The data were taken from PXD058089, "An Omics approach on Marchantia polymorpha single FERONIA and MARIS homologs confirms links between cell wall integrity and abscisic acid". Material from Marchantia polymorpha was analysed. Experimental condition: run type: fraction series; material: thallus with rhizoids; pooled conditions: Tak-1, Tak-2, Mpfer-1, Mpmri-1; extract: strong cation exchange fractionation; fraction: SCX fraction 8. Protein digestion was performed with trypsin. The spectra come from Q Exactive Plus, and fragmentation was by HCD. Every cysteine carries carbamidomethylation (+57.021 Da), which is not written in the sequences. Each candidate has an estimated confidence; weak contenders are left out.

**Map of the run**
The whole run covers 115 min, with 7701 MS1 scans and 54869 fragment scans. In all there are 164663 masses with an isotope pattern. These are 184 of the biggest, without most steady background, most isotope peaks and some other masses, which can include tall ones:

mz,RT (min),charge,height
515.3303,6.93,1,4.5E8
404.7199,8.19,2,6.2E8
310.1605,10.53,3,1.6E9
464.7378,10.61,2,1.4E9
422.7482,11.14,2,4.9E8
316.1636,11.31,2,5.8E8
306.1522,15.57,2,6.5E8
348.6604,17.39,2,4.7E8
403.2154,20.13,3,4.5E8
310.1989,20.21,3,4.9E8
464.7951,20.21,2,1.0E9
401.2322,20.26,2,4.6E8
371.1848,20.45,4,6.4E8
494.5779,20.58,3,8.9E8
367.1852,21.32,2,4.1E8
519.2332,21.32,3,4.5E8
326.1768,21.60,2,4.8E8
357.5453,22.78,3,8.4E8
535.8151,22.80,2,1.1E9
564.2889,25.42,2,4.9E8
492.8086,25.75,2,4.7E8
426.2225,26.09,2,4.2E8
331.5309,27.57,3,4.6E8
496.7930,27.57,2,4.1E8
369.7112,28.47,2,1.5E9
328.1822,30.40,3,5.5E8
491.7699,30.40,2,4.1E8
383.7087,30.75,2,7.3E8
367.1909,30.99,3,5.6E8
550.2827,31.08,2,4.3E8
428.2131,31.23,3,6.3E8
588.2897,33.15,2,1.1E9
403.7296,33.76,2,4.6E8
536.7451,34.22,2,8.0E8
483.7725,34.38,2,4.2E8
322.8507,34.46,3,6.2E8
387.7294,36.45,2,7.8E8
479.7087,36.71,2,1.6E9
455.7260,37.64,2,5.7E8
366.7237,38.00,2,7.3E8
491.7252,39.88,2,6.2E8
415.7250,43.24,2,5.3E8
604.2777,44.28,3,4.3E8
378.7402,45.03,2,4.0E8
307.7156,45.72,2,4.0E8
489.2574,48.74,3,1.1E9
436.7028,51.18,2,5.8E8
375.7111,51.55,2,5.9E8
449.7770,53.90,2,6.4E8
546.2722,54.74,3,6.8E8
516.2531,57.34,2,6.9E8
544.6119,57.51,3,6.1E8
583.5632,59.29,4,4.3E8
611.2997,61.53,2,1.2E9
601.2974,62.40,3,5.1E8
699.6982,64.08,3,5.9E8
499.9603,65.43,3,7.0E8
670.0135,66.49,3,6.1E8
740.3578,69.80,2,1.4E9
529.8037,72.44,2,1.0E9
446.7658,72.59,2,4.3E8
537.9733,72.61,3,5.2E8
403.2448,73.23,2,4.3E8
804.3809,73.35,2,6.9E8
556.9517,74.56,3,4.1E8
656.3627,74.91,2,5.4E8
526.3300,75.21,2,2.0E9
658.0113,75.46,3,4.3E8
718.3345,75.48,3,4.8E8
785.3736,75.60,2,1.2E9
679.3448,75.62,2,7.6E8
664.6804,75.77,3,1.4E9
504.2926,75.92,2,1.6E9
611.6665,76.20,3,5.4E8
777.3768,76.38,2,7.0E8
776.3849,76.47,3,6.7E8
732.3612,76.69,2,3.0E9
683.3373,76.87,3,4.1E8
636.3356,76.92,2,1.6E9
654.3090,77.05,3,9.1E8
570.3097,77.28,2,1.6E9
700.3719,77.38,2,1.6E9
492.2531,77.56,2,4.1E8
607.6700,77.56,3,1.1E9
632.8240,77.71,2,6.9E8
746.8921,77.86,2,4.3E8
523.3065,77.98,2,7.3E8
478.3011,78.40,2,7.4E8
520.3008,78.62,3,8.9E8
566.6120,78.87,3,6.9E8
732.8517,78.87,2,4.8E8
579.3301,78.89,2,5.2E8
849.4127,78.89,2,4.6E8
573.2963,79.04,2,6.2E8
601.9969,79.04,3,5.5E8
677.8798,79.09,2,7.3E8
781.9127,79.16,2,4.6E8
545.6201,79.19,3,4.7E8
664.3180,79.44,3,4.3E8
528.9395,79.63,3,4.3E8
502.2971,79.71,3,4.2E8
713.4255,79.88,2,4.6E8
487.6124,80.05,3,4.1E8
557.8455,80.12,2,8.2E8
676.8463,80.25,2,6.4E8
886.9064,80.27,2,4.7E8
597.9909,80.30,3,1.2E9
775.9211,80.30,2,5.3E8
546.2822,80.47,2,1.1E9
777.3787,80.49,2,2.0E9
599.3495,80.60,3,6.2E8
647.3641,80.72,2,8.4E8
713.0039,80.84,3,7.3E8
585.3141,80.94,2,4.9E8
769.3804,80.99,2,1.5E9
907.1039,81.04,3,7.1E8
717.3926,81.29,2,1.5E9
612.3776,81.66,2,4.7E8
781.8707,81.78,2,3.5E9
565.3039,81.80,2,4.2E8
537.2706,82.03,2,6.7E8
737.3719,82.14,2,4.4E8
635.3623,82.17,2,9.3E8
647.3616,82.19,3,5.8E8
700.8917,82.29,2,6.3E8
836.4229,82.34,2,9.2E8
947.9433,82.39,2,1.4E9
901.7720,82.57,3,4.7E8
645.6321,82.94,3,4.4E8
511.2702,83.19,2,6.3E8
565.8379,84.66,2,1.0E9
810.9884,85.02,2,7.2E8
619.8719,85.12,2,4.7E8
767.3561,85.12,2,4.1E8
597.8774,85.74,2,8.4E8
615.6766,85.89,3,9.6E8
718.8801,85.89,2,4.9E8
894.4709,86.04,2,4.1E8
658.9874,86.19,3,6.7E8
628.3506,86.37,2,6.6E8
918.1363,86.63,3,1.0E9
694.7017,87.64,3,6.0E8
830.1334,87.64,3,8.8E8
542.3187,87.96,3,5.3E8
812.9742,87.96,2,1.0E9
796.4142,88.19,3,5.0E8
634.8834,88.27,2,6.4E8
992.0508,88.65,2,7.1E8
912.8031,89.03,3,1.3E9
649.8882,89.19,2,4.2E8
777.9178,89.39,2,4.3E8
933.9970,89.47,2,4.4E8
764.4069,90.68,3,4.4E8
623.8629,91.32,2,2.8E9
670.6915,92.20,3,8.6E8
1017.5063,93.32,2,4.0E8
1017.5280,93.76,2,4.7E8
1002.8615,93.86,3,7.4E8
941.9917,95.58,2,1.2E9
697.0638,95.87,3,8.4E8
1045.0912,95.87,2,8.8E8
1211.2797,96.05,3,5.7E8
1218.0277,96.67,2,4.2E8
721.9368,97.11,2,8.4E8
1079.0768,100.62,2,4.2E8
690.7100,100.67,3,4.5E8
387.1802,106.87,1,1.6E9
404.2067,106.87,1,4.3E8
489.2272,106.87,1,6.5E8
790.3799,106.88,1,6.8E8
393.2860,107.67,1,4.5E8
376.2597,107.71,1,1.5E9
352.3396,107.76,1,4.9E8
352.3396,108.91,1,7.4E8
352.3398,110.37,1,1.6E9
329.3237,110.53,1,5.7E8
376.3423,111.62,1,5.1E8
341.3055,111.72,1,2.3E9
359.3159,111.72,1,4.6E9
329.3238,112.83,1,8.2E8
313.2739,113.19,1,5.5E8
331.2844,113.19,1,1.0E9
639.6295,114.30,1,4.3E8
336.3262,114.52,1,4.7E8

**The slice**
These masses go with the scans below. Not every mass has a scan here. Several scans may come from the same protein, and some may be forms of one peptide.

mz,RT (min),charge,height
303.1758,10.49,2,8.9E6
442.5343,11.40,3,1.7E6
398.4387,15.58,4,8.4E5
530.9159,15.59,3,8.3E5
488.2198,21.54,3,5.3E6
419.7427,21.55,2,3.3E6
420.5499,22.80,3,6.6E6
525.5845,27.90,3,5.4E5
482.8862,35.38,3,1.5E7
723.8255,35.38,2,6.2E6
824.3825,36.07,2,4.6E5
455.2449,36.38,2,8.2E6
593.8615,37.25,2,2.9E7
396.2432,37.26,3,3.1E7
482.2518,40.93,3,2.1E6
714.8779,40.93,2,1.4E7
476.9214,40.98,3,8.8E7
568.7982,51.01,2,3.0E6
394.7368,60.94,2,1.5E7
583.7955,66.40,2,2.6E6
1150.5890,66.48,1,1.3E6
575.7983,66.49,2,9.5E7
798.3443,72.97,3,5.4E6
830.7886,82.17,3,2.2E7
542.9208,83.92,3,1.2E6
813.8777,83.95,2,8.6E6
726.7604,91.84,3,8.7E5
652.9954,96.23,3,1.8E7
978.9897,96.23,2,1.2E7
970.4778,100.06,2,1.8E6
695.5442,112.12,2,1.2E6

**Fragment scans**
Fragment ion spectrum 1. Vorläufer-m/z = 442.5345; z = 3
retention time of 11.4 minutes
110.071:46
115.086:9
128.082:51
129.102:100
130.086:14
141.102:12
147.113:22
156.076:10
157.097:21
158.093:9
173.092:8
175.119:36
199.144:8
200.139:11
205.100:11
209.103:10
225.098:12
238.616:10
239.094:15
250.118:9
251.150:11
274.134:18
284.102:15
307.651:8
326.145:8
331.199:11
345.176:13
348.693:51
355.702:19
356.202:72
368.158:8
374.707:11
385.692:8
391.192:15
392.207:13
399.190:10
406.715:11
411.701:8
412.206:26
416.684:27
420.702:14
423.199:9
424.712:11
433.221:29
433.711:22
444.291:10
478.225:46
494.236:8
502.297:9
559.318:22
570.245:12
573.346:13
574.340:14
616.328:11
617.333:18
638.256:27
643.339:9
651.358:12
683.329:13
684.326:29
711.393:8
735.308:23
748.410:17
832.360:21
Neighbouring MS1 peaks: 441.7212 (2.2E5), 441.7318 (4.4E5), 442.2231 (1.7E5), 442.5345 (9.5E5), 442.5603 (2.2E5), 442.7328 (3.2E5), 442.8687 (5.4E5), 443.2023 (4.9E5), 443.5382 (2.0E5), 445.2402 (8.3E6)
Assigned peaks: 175.12 is y1 | 391.19 is y3 | 478.23 is y4 | 638.26 is y5 | 735.31 is y6 | 368.16 is y6^2 | 832.36 is y7 | 416.68 is y7^2 | 494.24 is b5 | 158.09 is y1-NH3 | 570.25 is y10-H2O^2 | 238.62 is b5-H2O^2 | 141.10 is a2 | 326.15 is int. SHT | 423.20 is int. PSHT | 433.22 is int. HTPP | 110.07 is imm H
Plausible peptides:
1) APSHTPPCSSER | 0.99
From: CHCH domain-containing protein (AXG93_2490s1440, A0A176W6K6)

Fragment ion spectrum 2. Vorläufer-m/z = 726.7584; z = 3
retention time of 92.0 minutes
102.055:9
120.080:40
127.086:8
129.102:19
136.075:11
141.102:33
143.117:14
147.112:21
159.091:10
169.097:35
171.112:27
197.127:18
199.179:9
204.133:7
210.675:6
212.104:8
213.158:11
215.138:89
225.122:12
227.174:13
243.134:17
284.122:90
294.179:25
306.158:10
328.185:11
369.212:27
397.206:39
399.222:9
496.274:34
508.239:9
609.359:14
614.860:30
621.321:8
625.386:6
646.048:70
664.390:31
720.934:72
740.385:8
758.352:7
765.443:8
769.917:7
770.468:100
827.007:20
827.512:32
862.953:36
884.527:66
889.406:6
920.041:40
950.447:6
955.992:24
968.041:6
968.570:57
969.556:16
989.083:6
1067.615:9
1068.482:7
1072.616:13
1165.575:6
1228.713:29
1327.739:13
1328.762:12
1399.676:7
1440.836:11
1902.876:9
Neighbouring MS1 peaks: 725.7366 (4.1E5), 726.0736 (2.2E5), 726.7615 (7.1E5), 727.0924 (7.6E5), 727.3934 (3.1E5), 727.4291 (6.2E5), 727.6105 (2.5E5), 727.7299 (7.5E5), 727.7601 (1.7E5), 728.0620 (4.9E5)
Assigned peaks: 147.11 is y1 | 294.18 is y2 | 204.13 is y3^2 | 1072.62 is y10 | 1228.71 is y12 | 614.86 is y12^2 | 664.39 is y13^2 | 1440.84 is y14 | 720.93 is y14^2 | 770.47 is y15^2 | 827.01 is y16^2 | 884.53 is y17^2 | 920.04 is y18^2 | 968.57 is y19^2 | 646.05 is y19^3 | 243.13 is b2 | 129.10 is y1-H2O | 225.12 is b2-H2O | 508.24 is b5-H2O | 621.32 is b6-H2O | 102.06 is a1 | 215.14 is a2 | 141.10 is int. PA-CO | 143.12 is int. IG-CO | 169.10 is int. PA | 171.11 is int. IG | 212.10 is int. PN | 213.16 is int. IV | 284.12 is int. PAD | 328.19 is int. DIV | 397.21 is int. LPAD | 399.22 is int. ADIV | 496.27 is int. PADIV | 609.36 is int. PADIVI | 120.08 is imm F | 827.51 is y16^2 13C
Plausible peptides:
1) ELPADIVIVGVGARPNIGLFK | 0.99
From: monodehydroascorbate reductase (NADH) (AXG93_773s1090, A0A176W9S5)

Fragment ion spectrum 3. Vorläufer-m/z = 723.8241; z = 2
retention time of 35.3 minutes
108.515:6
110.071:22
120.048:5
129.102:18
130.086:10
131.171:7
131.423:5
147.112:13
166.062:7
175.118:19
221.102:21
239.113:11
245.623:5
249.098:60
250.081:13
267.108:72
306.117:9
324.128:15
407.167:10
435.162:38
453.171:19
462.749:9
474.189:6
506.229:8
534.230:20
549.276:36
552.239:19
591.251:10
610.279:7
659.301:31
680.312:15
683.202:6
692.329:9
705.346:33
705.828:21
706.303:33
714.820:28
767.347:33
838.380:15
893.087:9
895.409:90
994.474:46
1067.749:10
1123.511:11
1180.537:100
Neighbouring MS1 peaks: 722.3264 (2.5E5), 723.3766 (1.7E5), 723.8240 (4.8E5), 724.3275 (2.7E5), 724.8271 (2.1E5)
Assigned peaks: 175.12 is y1 | 549.28 is y4 | 838.38 is y7 | 895.41 is y8 | 994.47 is y9 | 1123.51 is y10 | 1180.54 is y11 | 659.30 is y12^2 | 267.11 is b2 | 324.13 is b3 | 453.17 is b4 | 552.24 is b5 | 249.10 is b2-H2O | 306.12 is b3-H2O | 435.16 is b4-H2O | 534.23 is b5-H2O | 591.25 is b6-H2O | 239.11 is a2 | 714.82 is precursor-H2O^2 | 110.07 is imm H
Plausible peptides:
1) EHGEVGASMPYNR | 0.99
From: Cytochrome b-c1 complex subunit 7 (AXG93_939s1360, A0A176VP82)

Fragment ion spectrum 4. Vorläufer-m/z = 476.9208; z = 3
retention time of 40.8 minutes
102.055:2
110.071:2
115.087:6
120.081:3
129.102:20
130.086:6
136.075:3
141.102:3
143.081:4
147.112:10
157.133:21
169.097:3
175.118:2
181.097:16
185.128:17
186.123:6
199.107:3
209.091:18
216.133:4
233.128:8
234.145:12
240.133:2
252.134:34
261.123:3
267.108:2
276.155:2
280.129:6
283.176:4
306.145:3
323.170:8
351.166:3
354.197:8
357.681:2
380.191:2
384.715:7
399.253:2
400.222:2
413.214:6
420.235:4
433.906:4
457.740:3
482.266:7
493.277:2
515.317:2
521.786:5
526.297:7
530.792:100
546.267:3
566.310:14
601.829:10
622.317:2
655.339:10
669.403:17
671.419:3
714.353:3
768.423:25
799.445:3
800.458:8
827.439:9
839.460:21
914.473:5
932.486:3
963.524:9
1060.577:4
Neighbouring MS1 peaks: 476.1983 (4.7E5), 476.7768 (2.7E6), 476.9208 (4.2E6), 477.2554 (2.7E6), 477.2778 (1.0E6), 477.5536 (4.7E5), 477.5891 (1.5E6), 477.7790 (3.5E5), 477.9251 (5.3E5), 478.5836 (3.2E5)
Assigned peaks: 147.11 is y1 | 234.15 is y2 | 515.32 is y5 | 671.42 is y6 | 800.46 is y7 | 963.52 is y8 | 482.27 is y8^2 | 1060.58 is y9 | 530.79 is y9^2 | 566.31 is y10^2 | 601.83 is y11^2 | 433.91 is y12^3 | 129.10 is y1-H2O | 130.09 is y1-NH3 | 216.13 is y2-H2O | 521.79 is y9-H2O^2 | 209.09 is b2-H2O | 280.13 is b3-H2O | 351.17 is b4-H2O | 102.06 is a1 | 199.11 is a2 | 115.09 is int. AA-CO | 141.10 is int. PA-CO | 143.08 is int. AA | 157.13 is int. AL-CO | 169.10 is int. PA | 185.13 is int. AL | 233.13 is int. PY-CO | 240.13 is int. PAA | 261.12 is int. PY | 546.27 is int. PYER | 714.35 is int. PYERPA | 136.08 is imm Y
Plausible peptides:
1) EPAAPYERPALSK | 0.99
From: monodehydroascorbate reductase (NADH) (AXG93_773s1090, A0A176W9S5)

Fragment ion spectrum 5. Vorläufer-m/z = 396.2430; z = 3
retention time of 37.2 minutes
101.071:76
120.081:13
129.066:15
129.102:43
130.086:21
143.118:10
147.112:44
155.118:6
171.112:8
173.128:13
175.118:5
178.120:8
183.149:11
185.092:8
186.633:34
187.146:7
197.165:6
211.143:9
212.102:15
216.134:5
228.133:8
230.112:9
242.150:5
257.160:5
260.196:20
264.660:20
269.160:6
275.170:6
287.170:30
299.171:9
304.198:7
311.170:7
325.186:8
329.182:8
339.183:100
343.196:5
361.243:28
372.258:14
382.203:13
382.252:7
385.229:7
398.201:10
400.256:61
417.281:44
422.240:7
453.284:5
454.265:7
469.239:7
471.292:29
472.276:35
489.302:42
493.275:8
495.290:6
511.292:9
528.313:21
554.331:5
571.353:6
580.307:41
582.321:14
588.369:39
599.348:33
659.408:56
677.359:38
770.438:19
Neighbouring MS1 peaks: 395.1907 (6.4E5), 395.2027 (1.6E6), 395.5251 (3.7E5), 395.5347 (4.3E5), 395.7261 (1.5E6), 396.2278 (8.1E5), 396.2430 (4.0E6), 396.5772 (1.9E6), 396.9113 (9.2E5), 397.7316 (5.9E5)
Assigned peaks: 147.11 is y1 | 260.20 is y2 | 361.24 is y3 | 489.30 is y4 | 588.37 is y5 | 659.41 is y6 | 216.13 is b2 | 287.17 is b3 | 400.26 is b4 | 528.31 is b5 | 264.66 is b5^2 | 599.35 is b6 | 129.10 is y1-H2O | 130.09 is y1-NH3 | 471.29 is y4-H2O | 472.28 is y4-NH3 | 770.44 is y7-NH3 | 385.23 is y7-H2O^2 | 269.16 is b3-H2O | 582.32 is b6-NH3 | 372.26 is a4 | 571.35 is a6 | 143.12 is int. AV-CO | 171.11 is int. AV | 212.10 is int. QT-H2O | 228.13 is int. VQ | 230.11 is int. QT | 242.15 is int. IQ | 299.17 is int. QAV | 311.17 is int. VQT-H2O | 325.19 is int. QTI-H2O | 329.18 is int. VQT | 343.20 is int. QTI | 101.07 is imm Q
Plausible peptides:
1) KSAIQAVQTIK | 0.99
From: monodehydroascorbate reductase (NADH) (AXG93_773s1090, A0A176W9S5)

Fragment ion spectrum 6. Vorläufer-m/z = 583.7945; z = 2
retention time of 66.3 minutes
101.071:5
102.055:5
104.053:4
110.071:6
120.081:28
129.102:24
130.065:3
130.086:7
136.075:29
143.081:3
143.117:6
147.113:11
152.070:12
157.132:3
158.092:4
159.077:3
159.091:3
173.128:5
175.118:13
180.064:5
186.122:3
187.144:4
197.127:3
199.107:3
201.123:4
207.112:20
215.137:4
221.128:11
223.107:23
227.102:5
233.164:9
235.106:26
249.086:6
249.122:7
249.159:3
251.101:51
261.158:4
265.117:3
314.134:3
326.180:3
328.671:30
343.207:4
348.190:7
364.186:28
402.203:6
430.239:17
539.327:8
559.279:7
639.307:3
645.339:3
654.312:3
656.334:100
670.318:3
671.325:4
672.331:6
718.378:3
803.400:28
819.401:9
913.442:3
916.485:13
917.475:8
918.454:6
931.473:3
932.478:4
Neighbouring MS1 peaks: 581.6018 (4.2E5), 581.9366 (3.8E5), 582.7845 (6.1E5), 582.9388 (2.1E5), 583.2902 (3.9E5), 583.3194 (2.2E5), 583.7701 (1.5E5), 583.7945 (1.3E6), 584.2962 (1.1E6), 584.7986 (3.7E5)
Assigned peaks: -
Plausible peptides: unassigned

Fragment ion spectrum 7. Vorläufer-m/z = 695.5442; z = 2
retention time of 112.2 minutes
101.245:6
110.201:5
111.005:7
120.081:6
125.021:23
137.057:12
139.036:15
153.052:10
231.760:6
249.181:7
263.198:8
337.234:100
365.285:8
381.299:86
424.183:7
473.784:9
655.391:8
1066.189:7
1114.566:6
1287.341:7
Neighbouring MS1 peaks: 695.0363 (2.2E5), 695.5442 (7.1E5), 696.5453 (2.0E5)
Assigned peaks: -
Plausible peptides: no peptide assigned

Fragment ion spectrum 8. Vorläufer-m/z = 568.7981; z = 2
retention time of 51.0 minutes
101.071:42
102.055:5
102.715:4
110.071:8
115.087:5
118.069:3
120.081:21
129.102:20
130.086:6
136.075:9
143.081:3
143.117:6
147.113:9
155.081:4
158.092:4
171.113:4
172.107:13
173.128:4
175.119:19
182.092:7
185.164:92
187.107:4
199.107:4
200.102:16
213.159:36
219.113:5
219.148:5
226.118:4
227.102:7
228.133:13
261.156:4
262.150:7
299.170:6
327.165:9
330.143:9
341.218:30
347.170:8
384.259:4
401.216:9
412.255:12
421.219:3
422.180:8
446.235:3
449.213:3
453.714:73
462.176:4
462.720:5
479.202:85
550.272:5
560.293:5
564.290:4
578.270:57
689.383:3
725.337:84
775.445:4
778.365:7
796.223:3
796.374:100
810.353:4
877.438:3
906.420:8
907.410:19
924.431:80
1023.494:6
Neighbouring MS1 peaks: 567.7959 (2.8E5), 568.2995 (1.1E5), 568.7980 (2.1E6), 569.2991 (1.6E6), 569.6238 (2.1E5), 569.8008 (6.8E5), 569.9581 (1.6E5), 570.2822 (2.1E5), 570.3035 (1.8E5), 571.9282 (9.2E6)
Assigned peaks: 175.12 is y1 | 262.15 is y2 | 422.18 is y3 | 479.20 is y4 | 578.27 is y5 | 725.34 is y6 | 796.37 is y7 | 924.43 is y8 | 462.72 is y8^2 | 1023.49 is y9 | 213.16 is b2 | 341.22 is b3 | 412.26 is b4 | 158.09 is y1-NH3 | 462.18 is y4-NH3 | 778.37 is y7-H2O | 906.42 is y8-H2O | 907.41 is y8-NH3 | 453.71 is y8-H2O^2 | 185.16 is a2 | 384.26 is a4 | 172.11 is int. QA-CO | 200.10 is int. QA | 219.11 is int. AF | 228.13 is int. VQ | 299.17 is int. VQA | 347.17 is int. QAF | 101.07 is imm Q | 120.08 is imm F
Plausible peptides:
1) LVQAFVGCSR | 0.99
From: CHCH domain-containing protein (AXG93_2490s1440, A0A176W6K6)

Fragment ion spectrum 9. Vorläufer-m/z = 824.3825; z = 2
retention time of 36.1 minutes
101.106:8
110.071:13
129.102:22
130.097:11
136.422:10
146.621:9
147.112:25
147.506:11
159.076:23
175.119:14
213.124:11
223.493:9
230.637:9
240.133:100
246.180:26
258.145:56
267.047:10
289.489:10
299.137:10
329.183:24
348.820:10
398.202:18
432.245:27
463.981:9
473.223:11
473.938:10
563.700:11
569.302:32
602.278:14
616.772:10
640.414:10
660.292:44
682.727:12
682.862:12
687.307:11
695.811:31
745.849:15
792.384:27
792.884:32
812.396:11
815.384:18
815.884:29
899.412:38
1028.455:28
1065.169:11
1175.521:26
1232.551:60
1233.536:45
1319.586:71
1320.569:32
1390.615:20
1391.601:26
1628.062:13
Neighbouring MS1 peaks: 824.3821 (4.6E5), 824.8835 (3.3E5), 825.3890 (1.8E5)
Assigned peaks: 147.11 is y1 | 246.18 is y2 | 432.25 is y4 | 569.30 is y5 | 812.40 is y7 | 899.41 is y8 | 1028.46 is y9 | 1175.52 is y10 | 1232.55 is y11 | 616.77 is y11^2 | 1319.59 is y12 | 660.29 is y12^2 | 1390.62 is y13 | 695.81 is y13^2 | 159.08 is b2 | 258.15 is b3 | 329.18 is b4 | 129.10 is y1-H2O | 687.31 is y13-NH3^2 | 240.13 is b3-H2O | 398.20 is b5-H2O | 815.38 is precursor-H2O^2 | 101.11 is imm K | 110.07 is imm H | 815.88 is precursor-H2O^2 13C
Plausible peptides:
1) GTVASGFESNEHGEVK | 0.99
From: monodehydroascorbate reductase (NADH) (AXG93_773s1090, A0A176W9S5)

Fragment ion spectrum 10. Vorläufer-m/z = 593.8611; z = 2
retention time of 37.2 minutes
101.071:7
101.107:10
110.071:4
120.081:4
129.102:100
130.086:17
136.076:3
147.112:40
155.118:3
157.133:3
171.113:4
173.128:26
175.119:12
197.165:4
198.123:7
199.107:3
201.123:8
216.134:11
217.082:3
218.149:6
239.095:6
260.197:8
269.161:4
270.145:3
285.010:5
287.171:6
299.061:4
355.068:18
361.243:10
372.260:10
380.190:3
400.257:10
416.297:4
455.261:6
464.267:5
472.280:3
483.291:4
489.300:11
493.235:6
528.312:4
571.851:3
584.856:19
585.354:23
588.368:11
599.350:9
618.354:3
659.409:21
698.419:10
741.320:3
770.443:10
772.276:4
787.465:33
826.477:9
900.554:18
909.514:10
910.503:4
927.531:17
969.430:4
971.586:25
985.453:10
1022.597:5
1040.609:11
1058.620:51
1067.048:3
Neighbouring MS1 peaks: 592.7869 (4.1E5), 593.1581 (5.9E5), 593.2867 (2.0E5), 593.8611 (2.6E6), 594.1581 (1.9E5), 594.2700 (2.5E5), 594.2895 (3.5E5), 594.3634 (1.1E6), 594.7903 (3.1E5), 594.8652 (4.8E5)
Same neutral mass as scan 5, in a different charge state and at about the same time. Recurring here: that scan's b5, b6, y1, y2, y3, y4, y5 and y6.
Assigned peaks: 147.11 is y1 | 260.20 is y2 | 361.24 is y3 | 489.30 is y4 | 588.37 is y5 | 659.41 is y6 | 787.47 is y7 | 900.55 is y8 | 971.59 is y9 | 1058.62 is y10 | 216.13 is b2 | 287.17 is b3 | 400.26 is b4 | 528.31 is b5 | 599.35 is b6 | 698.42 is b7 | 826.48 is b8 | 927.53 is b9 | 464.27 is b9^2 | 1040.61 is b10 | 129.10 is y1-H2O | 130.09 is y1-NH3 | 472.28 is y4-NH3 | 770.44 is y7-NH3 | 198.12 is b2-H2O | 199.11 is b2-NH3 | 269.16 is b3-H2O | 270.15 is b3-NH3 | 909.51 is b9-H2O | 910.50 is b9-NH3 | 455.26 is b9-H2O^2 | 1022.60 is b10-H2O | 101.11 is a1 | 372.26 is a4 | 584.86 is precursor-H2O^2 | 585.35 is precursor-NH3^2 | 171.11 is int. AV | 101.07 is imm Q
Plausible peptides:
1) KSAIQAVQTIK | 0.99
From: monodehydroascorbate reductase (NADH) (AXG93_773s1090, A0A176W9S5)

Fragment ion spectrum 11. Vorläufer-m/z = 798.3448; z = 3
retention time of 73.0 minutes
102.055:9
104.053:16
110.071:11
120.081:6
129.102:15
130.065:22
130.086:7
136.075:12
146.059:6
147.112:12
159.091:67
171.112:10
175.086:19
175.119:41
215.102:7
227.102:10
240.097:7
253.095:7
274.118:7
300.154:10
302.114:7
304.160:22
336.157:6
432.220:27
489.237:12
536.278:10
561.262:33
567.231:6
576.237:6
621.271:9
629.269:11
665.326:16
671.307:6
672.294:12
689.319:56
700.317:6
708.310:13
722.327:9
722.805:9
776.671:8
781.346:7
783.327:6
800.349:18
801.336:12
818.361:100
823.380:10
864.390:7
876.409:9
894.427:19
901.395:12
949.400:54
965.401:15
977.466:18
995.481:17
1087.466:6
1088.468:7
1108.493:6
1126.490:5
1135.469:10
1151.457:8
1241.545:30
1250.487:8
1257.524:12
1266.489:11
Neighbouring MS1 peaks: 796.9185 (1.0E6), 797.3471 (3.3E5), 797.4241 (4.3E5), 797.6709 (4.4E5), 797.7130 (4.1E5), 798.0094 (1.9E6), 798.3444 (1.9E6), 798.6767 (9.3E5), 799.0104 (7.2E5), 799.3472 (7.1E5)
Assigned peaks: -
Plausible peptides: no reliable match

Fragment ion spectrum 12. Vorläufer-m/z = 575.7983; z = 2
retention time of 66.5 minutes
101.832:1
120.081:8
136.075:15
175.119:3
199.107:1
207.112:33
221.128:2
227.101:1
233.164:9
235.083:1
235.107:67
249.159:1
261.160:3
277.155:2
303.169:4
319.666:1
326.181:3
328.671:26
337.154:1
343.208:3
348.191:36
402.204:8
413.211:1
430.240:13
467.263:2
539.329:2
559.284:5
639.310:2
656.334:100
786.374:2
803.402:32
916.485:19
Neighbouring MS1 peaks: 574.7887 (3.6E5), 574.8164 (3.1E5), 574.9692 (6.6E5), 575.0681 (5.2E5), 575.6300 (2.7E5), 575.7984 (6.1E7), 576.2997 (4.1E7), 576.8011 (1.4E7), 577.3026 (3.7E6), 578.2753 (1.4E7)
Assigned peaks: 175.12 is y1 | 343.21 is y3 | 430.24 is y4 | 559.28 is y5 | 656.33 is y6 | 328.67 is y6^2 | 803.40 is y7 | 402.20 is y7^2 | 916.49 is y8 | 235.11 is b2 | 348.19 is b3 | 326.18 is y3-NH3 | 413.21 is y4-NH3 | 639.31 is y6-NH3 | 319.67 is y6-H2O^2 | 786.37 is y7-NH3 | 207.11 is a2 | 199.11 is int. PE-CO | 227.10 is int. PE | 233.16 is int. LF-CO | 249.16 is int. YL-CO | 261.16 is int. LF | 277.16 is int. YL | 120.08 is imm F | 136.08 is imm Y
Plausible peptides:
1) AYLFPESPAR | 0.99
From: monodehydroascorbate reductase (NADH) (AXG93_773s1090, A0A176W9S5)

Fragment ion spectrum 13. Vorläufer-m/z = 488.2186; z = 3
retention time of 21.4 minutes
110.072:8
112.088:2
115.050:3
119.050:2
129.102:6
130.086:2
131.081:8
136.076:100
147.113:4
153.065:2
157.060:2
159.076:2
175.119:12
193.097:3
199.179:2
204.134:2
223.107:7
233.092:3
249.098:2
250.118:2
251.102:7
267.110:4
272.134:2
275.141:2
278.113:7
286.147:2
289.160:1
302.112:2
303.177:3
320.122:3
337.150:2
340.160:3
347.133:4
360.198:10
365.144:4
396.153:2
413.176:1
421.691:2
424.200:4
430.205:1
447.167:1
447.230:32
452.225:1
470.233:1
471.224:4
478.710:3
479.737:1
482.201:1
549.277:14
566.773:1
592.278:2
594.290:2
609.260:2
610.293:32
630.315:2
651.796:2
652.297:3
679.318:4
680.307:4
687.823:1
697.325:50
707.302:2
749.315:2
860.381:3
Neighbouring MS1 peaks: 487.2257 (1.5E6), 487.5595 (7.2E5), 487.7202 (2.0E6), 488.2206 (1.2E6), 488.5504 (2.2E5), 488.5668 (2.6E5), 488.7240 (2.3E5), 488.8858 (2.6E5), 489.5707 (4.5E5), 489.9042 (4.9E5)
Relative to scan 3, the neutral mass is about 16.00 Da heavier. Shared peaks include that scan's b2, y1 and y4.
Assigned peaks: 175.12 is y1 | 289.16 is y2 | 452.23 is y3 | 549.28 is y4 | 275.14 is y4^2 | 267.11 is b2 | 609.26 is b6 | 680.31 is b7 | 272.13 is y2-NH3 | 249.10 is b2-H2O | 749.32 is b8-H2O | 110.07 is imm H | 112.09 is imm R-NH3 | 136.08 is imm Y
Plausible peptides:
1) EHGEVGASM[Oxidation]PYNR | 0.98
From: Cytochrome b-c1 complex subunit 7 (AXG93_939s1360, A0A176VP82)
Another precursor seems to contribute: GGYSYSGQR (2+, m/z 487.72): 115.05 is b2 | 278.11 is b3 | 303.18 is y2 | 360.20 is y3 | 365.14 is b4 | 447.23 is y4 | 610.29 is y5 | 697.33 is y6

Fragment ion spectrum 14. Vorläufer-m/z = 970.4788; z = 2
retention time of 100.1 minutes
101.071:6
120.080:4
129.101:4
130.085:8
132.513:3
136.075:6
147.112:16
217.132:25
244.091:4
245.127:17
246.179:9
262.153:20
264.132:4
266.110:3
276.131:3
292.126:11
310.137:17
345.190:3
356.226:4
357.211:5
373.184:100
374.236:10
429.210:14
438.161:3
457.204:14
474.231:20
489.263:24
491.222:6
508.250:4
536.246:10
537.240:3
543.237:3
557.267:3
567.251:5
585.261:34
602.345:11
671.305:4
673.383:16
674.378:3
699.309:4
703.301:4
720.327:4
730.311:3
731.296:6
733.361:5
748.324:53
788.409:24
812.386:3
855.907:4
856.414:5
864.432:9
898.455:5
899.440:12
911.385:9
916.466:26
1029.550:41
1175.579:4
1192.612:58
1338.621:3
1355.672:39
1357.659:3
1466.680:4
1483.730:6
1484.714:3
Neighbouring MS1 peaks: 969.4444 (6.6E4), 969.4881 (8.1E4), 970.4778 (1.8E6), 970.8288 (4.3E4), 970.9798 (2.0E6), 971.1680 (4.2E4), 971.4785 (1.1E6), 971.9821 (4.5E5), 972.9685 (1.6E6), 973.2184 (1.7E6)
Assigned peaks: 147.11 is y1 | 246.18 is y2 | 374.24 is y3 | 489.26 is y4 | 602.35 is y5 | 673.38 is y6 | 788.41 is y7 | 916.47 is y8 | 1029.55 is y9 | 1192.61 is y10 | 1355.67 is y11 | 1483.73 is y12 | 864.43 is y14^2 | 310.14 is b3 | 457.20 is b4 | 585.26 is b5 | 748.32 is b6 | 911.39 is b7 | 129.10 is y1-H2O | 130.09 is y1-NH3 | 356.23 is y3-H2O | 357.21 is y3-NH3 | 898.46 is y8-H2O | 899.44 is y8-NH3 | 1175.58 is y10-NH3 | 733.36 is y12-H2O^2 | 855.91 is y14-NH3^2 | 292.13 is b3-H2O | 567.25 is b5-H2O | 730.31 is b6-H2O | 731.30 is b6-NH3 | 429.21 is a4 | 557.27 is a5 | 720.33 is a6 | 217.13 is int. PF-CO | 244.09 is int. QD | 245.13 is int. PF | 276.13 is int. FQ | 373.18 is int. PFQ | 474.23 is int. TPFQ | 536.25 is int. PFQY | 699.31 is int. PFQYY | 812.39 is int. PFQYYL | 101.07 is imm Q | 120.08 is imm F | 136.08 is imm Y | 856.41 is y14-NH3^2 13C
Plausible peptides:
1) [Gln->pyro-Glu]-QTPFQYYLQDALDQVK | 0.99
From: Cytochrome b-c1 complex subunit 7 (AXG93_939s1360, A0A176VP82)

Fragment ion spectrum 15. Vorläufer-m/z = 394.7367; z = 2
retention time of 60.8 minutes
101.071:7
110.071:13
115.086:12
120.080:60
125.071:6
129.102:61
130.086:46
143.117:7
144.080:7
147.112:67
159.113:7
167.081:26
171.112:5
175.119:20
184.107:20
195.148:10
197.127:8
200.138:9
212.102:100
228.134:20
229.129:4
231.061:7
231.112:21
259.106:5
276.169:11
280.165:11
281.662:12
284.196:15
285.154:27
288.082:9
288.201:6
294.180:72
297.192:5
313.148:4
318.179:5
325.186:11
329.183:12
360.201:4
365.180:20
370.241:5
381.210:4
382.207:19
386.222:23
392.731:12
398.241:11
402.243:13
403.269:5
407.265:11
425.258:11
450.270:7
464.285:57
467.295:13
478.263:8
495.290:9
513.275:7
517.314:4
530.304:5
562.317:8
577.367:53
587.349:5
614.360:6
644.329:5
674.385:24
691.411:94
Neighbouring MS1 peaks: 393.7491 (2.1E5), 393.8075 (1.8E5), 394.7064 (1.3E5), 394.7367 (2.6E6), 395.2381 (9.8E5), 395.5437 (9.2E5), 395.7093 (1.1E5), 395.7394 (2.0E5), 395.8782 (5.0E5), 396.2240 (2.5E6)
Assigned peaks: 147.11 is y1 | 294.18 is y2 | 407.27 is y3 | 464.29 is y4 | 577.37 is y5 | 691.41 is y6 | 212.10 is b2 | 325.19 is b3 | 382.21 is b4 | 495.29 is b5 | 129.10 is y1-H2O | 130.09 is y1-NH3 | 276.17 is y2-H2O | 674.39 is y6-NH3 | 365.18 is b4-NH3 | 478.26 is b5-NH3 | 184.11 is a2 | 297.19 is a3 | 467.30 is a5 | 386.22 is precursor-NH3^2 | 143.12 is int. IG-CO | 171.11 is int. IG | 200.14 is int. NI-CO | 228.13 is int. NI | 284.20 is int. IGL | 285.15 is int. NIG | 318.18 is int. GLF | 398.24 is int. NIGL | 120.08 is imm F
Plausible peptides:
1) PNIGLFK | 0.99
From: monodehydroascorbate reductase (NADH) (AXG93_773s1090, A0A176W9S5)

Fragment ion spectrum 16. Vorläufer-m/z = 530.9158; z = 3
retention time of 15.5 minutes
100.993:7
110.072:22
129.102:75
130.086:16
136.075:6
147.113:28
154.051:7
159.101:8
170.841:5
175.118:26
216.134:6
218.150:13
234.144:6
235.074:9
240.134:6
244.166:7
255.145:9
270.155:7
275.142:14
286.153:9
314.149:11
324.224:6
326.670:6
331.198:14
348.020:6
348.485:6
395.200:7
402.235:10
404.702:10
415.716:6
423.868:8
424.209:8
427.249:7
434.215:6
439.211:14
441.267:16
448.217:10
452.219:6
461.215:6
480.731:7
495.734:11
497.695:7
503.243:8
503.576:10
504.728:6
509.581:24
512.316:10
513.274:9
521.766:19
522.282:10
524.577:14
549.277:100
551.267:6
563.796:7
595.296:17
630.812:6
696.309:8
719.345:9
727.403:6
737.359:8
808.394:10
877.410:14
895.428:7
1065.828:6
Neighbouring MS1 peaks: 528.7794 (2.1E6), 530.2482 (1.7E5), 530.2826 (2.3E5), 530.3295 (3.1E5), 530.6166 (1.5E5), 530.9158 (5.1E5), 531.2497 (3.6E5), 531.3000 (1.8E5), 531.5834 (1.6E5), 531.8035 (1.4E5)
Relative to scan 13, this peptide measures about 128.09 Da heavier. Shared peaks include that scan's y1, y4 and y4^2. Shifted by that mass: that scan's b2 to 395.20 (b3 here), b6 to 737.36 (b7 here), b7 to 808.39 (b8 here).
Assigned peaks: 175.12 is y1 | 549.28 is y4 | 275.14 is y4^2 | 696.31 is y5 | 395.20 is b3 | 452.22 is b4 | 737.36 is b7 | 808.39 is b8 | 404.70 is b8^2 | 895.43 is b9 | 448.22 is b9^2 | 240.13 is b2-H2O | 434.22 is b4-H2O | 719.35 is b7-H2O | 877.41 is b9-H2O | 439.21 is b9-H2O^2 | 509.58 is precursor-CH4SO^3 | 110.07 is imm H | 136.08 is imm Y
Plausible peptides:
1) KEHGEVGASM[Oxidation]PYNR | 0.99
From: Cytochrome b-c1 complex subunit 7 (AXG93_939s1360, A0A176VP82)

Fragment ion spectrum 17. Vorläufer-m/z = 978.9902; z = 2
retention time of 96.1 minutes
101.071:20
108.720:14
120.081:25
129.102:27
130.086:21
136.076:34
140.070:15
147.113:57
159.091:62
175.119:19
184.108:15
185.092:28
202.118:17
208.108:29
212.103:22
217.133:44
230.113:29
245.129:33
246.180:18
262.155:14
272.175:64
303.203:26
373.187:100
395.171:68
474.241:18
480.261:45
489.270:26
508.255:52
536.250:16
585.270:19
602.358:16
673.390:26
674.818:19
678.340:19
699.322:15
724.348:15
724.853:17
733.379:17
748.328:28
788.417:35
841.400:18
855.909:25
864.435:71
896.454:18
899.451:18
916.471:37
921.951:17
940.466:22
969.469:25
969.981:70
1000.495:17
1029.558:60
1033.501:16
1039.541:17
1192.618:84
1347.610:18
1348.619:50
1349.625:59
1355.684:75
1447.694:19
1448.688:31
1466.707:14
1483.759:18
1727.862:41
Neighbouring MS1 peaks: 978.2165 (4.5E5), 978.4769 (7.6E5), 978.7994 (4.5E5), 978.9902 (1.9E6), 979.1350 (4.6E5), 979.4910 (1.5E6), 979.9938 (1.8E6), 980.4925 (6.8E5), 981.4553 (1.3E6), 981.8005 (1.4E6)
Compared with scan 14, the neutral mass is about 17.02 Da heavier. The peaks in common include scan 14's y6, y7, y8, y9, y10, y11, y12 and y14^2.
Assigned peaks: 147.11 is y1 | 246.18 is y2 | 489.27 is y4 | 602.36 is y5 | 673.39 is y6 | 788.42 is y7 | 916.47 is y8 | 1029.56 is y9 | 1192.62 is y10 | 1355.68 is y11 | 678.34 is y11^2 | 1483.76 is y12 | 1727.86 is y14 | 864.44 is y14^2 | 230.11 is b2 | 474.24 is b4 | 129.10 is y1-H2O | 130.09 is y1-NH3 | 899.45 is y8-NH3 | 1466.71 is y12-NH3 | 733.38 is y12-H2O^2 | 855.91 is y14-NH3^2 | 212.10 is b2-H2O | 585.27 is b5-NH3 | 748.33 is b6-NH3 | 101.07 is a1 | 202.12 is a2 | 969.98 is precursor-H2O^2 | 217.13 is int. PF-CO | 245.13 is int. PF | 373.19 is int. PFQ | 536.25 is int. PFQY | 120.08 is imm F | 136.08 is imm Y
Plausible peptides:
1) QTPFQYYLQDALDQVK | 0.99
From: Cytochrome b-c1 complex subunit 7 (AXG93_939s1360, A0A176VP82)

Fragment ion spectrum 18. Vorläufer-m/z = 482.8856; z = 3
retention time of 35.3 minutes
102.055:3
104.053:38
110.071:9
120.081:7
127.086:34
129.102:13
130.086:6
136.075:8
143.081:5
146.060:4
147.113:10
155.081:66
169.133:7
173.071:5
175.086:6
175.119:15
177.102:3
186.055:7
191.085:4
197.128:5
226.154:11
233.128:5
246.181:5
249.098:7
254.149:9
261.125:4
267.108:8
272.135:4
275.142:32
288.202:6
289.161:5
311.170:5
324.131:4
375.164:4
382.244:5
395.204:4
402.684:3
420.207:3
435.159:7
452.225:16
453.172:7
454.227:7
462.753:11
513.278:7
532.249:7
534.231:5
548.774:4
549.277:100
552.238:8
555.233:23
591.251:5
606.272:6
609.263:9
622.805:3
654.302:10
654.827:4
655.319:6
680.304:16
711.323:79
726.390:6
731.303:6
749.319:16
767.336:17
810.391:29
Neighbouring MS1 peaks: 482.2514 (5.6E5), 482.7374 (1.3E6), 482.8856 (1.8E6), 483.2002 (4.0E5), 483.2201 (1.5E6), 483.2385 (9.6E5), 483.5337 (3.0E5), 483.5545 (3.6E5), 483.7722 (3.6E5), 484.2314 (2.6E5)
Same neutral mass as scan 3, at another charge and at about the same time. Recurring here: that scan's b2, b3, b4, b5, y1 and y4.
Assigned peaks: 175.12 is y1 | 289.16 is y2 | 452.23 is y3 | 549.28 is y4 | 275.14 is y4^2 | 267.11 is b2 | 324.13 is b3 | 453.17 is b4 | 552.24 is b5 | 609.26 is b6 | 680.30 is b7 | 767.34 is b8 | 272.14 is y2-NH3 | 532.25 is y4-NH3 | 249.10 is b2-H2O | 435.16 is b4-H2O | 534.23 is b5-H2O | 591.25 is b6-H2O | 749.32 is b8-H2O | 375.16 is b8-H2O^2 | 102.06 is a1 | 233.13 is int. PY-CO | 261.13 is int. PY | 104.05 is imm M | 110.07 is imm H | 136.08 is imm Y
Plausible peptides:
1) EHGEVGASMPYNR | 0.99
From: Cytochrome b-c1 complex subunit 7 (AXG93_939s1360, A0A176VP82)

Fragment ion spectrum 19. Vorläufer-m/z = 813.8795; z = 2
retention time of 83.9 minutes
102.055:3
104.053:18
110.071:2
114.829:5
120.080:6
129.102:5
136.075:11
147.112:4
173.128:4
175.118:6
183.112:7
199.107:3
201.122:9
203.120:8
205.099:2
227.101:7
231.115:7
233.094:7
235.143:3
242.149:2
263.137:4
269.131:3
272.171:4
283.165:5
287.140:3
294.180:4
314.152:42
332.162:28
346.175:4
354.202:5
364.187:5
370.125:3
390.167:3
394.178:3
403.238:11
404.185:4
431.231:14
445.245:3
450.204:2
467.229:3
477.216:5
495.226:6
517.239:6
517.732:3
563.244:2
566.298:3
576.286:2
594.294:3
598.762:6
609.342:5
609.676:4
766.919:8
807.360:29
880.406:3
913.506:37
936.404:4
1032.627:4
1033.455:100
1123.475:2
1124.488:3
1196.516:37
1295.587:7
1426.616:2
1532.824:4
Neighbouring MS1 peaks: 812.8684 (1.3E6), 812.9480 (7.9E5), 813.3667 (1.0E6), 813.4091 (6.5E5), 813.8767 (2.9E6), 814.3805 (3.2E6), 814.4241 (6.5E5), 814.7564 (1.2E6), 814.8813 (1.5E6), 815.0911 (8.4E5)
Assigned peaks: 175.12 is y1 | 272.17 is y2 | 563.24 is y4 | 807.36 is y6 | 404.19 is y6^2 | 936.40 is y7 | 1033.46 is y8 | 1196.52 is y9 | 598.76 is y9^2 | 1295.59 is y10 | 1426.62 is y11 | 201.12 is b2 | 332.16 is b3 | 431.23 is b4 | 594.29 is b5 | 183.11 is b2-H2O | 314.15 is b3-H2O | 576.29 is b5-H2O | 173.13 is a2 | 403.24 is a4 | 566.30 is a5 | 199.11 is int. PE-CO | 203.12 is int. MV-CO | 205.10 is int. TM-CO | 227.10 is int. PE | 231.12 is int. MV | 233.09 is int. TM | 235.14 is int. VY-CO | 263.14 is int. VY | 390.17 is int. YPE | 394.18 is int. MVY | 495.23 is int. TMVY | 102.06 is imm E | 104.05 is imm M | 120.08 is imm F | 136.08 is imm Y
Plausible peptides:
1) VTMVYPEPFCMPR | 0.99
From: monodehydroascorbate reductase (NADH) (AXG93_773s1090, A0A176W9S5)

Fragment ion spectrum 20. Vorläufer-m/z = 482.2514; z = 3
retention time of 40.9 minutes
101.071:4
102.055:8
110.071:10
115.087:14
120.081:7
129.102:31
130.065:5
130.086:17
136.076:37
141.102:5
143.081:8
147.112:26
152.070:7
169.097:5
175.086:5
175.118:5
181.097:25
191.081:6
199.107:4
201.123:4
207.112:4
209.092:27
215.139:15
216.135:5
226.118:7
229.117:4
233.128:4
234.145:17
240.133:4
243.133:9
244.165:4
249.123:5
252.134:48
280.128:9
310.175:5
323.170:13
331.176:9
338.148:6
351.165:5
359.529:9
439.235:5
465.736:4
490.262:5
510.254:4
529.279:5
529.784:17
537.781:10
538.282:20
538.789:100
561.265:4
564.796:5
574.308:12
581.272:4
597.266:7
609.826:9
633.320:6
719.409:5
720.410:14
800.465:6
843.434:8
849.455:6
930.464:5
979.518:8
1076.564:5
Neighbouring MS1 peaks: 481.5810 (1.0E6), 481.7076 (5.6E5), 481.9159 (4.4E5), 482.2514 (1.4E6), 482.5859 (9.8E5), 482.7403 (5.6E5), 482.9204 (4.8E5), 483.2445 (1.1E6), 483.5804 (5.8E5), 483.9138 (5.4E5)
Assigned peaks: -
Plausible peptides: no reliable match

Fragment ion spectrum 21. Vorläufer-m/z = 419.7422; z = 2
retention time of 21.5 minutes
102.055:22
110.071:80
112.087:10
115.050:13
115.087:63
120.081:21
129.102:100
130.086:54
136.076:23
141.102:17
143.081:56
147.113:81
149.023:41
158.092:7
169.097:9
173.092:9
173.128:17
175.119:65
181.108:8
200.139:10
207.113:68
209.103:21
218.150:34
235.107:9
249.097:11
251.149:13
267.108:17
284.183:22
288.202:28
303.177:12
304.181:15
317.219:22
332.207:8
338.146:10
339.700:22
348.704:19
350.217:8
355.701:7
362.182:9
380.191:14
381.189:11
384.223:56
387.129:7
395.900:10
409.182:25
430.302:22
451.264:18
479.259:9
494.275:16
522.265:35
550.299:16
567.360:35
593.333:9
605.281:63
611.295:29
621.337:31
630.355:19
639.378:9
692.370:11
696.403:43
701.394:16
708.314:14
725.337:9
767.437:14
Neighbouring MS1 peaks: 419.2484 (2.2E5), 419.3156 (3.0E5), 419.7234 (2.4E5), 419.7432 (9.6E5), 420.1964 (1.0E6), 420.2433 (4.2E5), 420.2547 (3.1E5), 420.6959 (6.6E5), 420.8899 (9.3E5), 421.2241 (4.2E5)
Assigned peaks: 147.11 is y1 | 218.15 is y2 | 380.19 is b3 | 479.26 is b4 | 550.30 is b5 | 621.34 is b6 | 692.37 is b7 | 129.10 is y1-H2O | 130.09 is y1-NH3 | 200.14 is y2-H2O | 362.18 is b3-H2O | 451.26 is a4 | 102.06 is imm E | 110.07 is imm H
Plausible peptides:
1) LEHVAAAK | 0.75
From: UDP-MurNAc-pentapeptide synthetase (AXG93_3040s1240, A0A176W276), if the peptide is right

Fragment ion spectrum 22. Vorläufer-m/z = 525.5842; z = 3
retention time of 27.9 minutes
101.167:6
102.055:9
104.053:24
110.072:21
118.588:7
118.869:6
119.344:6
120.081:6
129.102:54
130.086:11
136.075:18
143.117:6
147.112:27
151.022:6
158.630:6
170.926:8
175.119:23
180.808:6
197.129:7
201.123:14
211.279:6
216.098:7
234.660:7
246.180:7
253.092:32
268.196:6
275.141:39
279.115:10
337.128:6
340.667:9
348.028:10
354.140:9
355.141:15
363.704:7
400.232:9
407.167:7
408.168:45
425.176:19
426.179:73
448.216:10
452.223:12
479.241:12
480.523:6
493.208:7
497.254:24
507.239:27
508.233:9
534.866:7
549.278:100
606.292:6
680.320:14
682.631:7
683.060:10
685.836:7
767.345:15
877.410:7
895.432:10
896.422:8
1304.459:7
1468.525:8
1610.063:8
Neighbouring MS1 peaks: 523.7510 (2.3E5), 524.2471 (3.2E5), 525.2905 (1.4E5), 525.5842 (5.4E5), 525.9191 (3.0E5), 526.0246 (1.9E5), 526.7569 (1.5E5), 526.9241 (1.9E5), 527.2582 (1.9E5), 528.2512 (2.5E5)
Against scan 16, this peptide measures about 15.99 Da lighter. Shared peaks include scan 16's b4, b9, b9^2, y1, y4 and y4^2. Moved by the same mass: scan 16's y5 to 680.32.
Assigned peaks: 175.12 is y1 | 549.28 is y4 | 275.14 is y4^2 | 680.32 is y5 | 767.35 is y6 | 452.22 is b4 | 340.67 is b6^2 | 895.43 is b9 | 448.22 is b9^2 | 877.41 is b9-H2O | 216.10 is int. GAS | 102.06 is imm E | 104.05 is imm M | 110.07 is imm H | 136.08 is imm Y
Plausible peptides:
1) KEHGEVGASMPYNR | 0.90
From: Cytochrome b-c1 complex subunit 7 (AXG93_939s1360, A0A176VP82)

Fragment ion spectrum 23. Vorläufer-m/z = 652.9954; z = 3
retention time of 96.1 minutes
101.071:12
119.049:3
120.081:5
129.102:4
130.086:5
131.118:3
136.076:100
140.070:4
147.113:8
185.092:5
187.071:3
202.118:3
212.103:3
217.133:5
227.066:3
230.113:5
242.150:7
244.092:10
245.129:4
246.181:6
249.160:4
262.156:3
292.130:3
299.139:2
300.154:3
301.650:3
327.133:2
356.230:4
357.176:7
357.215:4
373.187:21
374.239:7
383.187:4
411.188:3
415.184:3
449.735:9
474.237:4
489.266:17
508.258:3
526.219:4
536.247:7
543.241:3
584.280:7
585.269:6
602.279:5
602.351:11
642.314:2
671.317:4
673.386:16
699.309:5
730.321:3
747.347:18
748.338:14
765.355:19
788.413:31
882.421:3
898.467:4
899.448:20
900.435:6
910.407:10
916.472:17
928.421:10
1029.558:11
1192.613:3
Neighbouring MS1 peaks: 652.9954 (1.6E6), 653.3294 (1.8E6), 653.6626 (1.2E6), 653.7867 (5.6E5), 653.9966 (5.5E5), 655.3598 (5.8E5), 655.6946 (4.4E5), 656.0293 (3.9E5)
The same neutral mass as scan 17, in a different charge state and at about the same time. Recurring here: that scan's y2, y4, y5, y6, y7, y8, y9 and y10.
Assigned peaks: 147.11 is y1 | 246.18 is y2 | 374.24 is y3 | 489.27 is y4 | 602.35 is y5 | 673.39 is y6 | 788.41 is y7 | 916.47 is y8 | 1029.56 is y9 | 1192.61 is y10 | 230.11 is b2 | 474.24 is b4 | 765.36 is b6 | 928.42 is b7 | 129.10 is y1-H2O | 130.09 is y1-NH3 | 356.23 is y3-H2O | 357.22 is y3-NH3 | 898.47 is y8-H2O | 899.45 is y8-NH3 | 449.74 is y8-H2O^2 | 212.10 is b2-H2O | 584.28 is b5-H2O | 585.27 is b5-NH3 | 747.35 is b6-H2O | 910.41 is b7-H2O | 101.07 is a1 | 202.12 is a2 | 187.07 is int. DA | 217.13 is int. PF-CO | 242.15 is int. LQ | 244.09 is int. QD | 245.13 is int. PF | 292.13 is int. QY | 299.14 is int. YY-CO | 300.15 is int. DAL | 327.13 is int. YY | 357.18 is int. LQD | 373.19 is int. PFQ | 415.18 is int. DALD | 536.25 is int. PFQY | 699.31 is int. PFQYY | 120.08 is imm F | 136.08 is imm Y
Plausible peptides:
1) QTPFQYYLQDALDQVK | 0.99
From: Cytochrome b-c1 complex subunit 7 (AXG93_939s1360, A0A176VP82)

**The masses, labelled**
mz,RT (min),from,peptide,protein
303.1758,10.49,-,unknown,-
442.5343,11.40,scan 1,APSHTPPCSSER,CHCH domain-containing protein (A0A176W6K6)
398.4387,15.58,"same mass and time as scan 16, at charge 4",KEHGEVGASM[Oxidation]PYNR,Cytochrome b-c1 complex subunit 7 (A0A176VP82)
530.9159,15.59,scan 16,KEHGEVGASM[Oxidation]PYNR,Cytochrome b-c1 complex subunit 7 (A0A176VP82)
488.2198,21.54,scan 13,EHGEVGASM[Oxidation]PYNR,Cytochrome b-c1 complex subunit 7 (A0A176VP82)
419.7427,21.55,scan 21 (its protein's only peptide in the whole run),LEHVAAAK (uncertain),"UDP-MurNAc-pentapeptide synthetase (A0A176W276), if the peptide is right (rests on one peptide)"
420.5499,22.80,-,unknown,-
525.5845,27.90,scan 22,KEHGEVGASMPYNR,Cytochrome b-c1 complex subunit 7 (A0A176VP82)
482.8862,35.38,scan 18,EHGEVGASMPYNR,Cytochrome b-c1 complex subunit 7 (A0A176VP82)
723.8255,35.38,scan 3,EHGEVGASMPYNR,Cytochrome b-c1 complex subunit 7 (A0A176VP82)
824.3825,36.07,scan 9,GTVASGFESNEHGEVK,monodehydroascorbate reductase (NADH) (A0A176W9S5)
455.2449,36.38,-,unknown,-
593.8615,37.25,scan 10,KSAIQAVQTIK,monodehydroascorbate reductase (NADH) (A0A176W9S5)
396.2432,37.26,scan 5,KSAIQAVQTIK,monodehydroascorbate reductase (NADH) (A0A176W9S5)
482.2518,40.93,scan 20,unknown,-
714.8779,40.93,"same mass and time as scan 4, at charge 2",EPAAPYERPALSK,monodehydroascorbate reductase (NADH) (A0A176W9S5)
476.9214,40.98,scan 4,EPAAPYERPALSK,monodehydroascorbate reductase (NADH) (A0A176W9S5)
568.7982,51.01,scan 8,LVQAFVGCSR,CHCH domain-containing protein (A0A176W6K6)
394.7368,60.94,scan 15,PNIGLFK,monodehydroascorbate reductase (NADH) (A0A176W9S5)
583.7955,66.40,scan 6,unknown,-
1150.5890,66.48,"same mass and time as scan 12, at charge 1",AYLFPESPAR,monodehydroascorbate reductase (NADH) (A0A176W9S5)
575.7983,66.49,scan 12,AYLFPESPAR,monodehydroascorbate reductase (NADH) (A0A176W9S5)
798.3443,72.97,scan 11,unknown,-
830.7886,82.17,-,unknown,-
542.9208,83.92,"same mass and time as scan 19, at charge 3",VTMVYPEPFCMPR,monodehydroascorbate reductase (NADH) (A0A176W9S5)
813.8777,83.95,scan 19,VTMVYPEPFCMPR,monodehydroascorbate reductase (NADH) (A0A176W9S5)
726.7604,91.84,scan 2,ELPADIVIVGVGARPNIGLFK,monodehydroascorbate reductase (NADH) (A0A176W9S5)
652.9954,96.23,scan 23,QTPFQYYLQDALDQVK,Cytochrome b-c1 complex subunit 7 (A0A176VP82)
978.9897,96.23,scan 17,QTPFQYYLQDALDQVK,Cytochrome b-c1 complex subunit 7 (A0A176VP82)
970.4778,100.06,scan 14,[Gln->pyro-Glu]-QTPFQYYLQDALDQVK,Cytochrome b-c1 complex subunit 7 (A0A176VP82)
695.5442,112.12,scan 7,unknown,-

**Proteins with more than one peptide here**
- Scans 1 and 8: 2 peptides of CHCH domain-containing protein (AXG93_2490s1440, A0A176W6K6). These scans cover residues 139-150 and 170-179 of its 191 residues.
- Scans 2, 4, 5, 9, 10, 12, 15 and 19: 7 peptides of monodehydroascorbate reductase (NADH) (AXG93_773s1090, A0A176W9S5). These scans cover residues 40-62, 189-201, 225-240, 249-269 and 320-330 of its 456 residues.
- Scans 3, 13, 14, 16, 17, 18, 22 and 23: 3 peptides of Cytochrome b-c1 complex subunit 7 (AXG93_939s1360, A0A176VP82). These scans cover residues 138-153 and 157-170 of its 173 residues.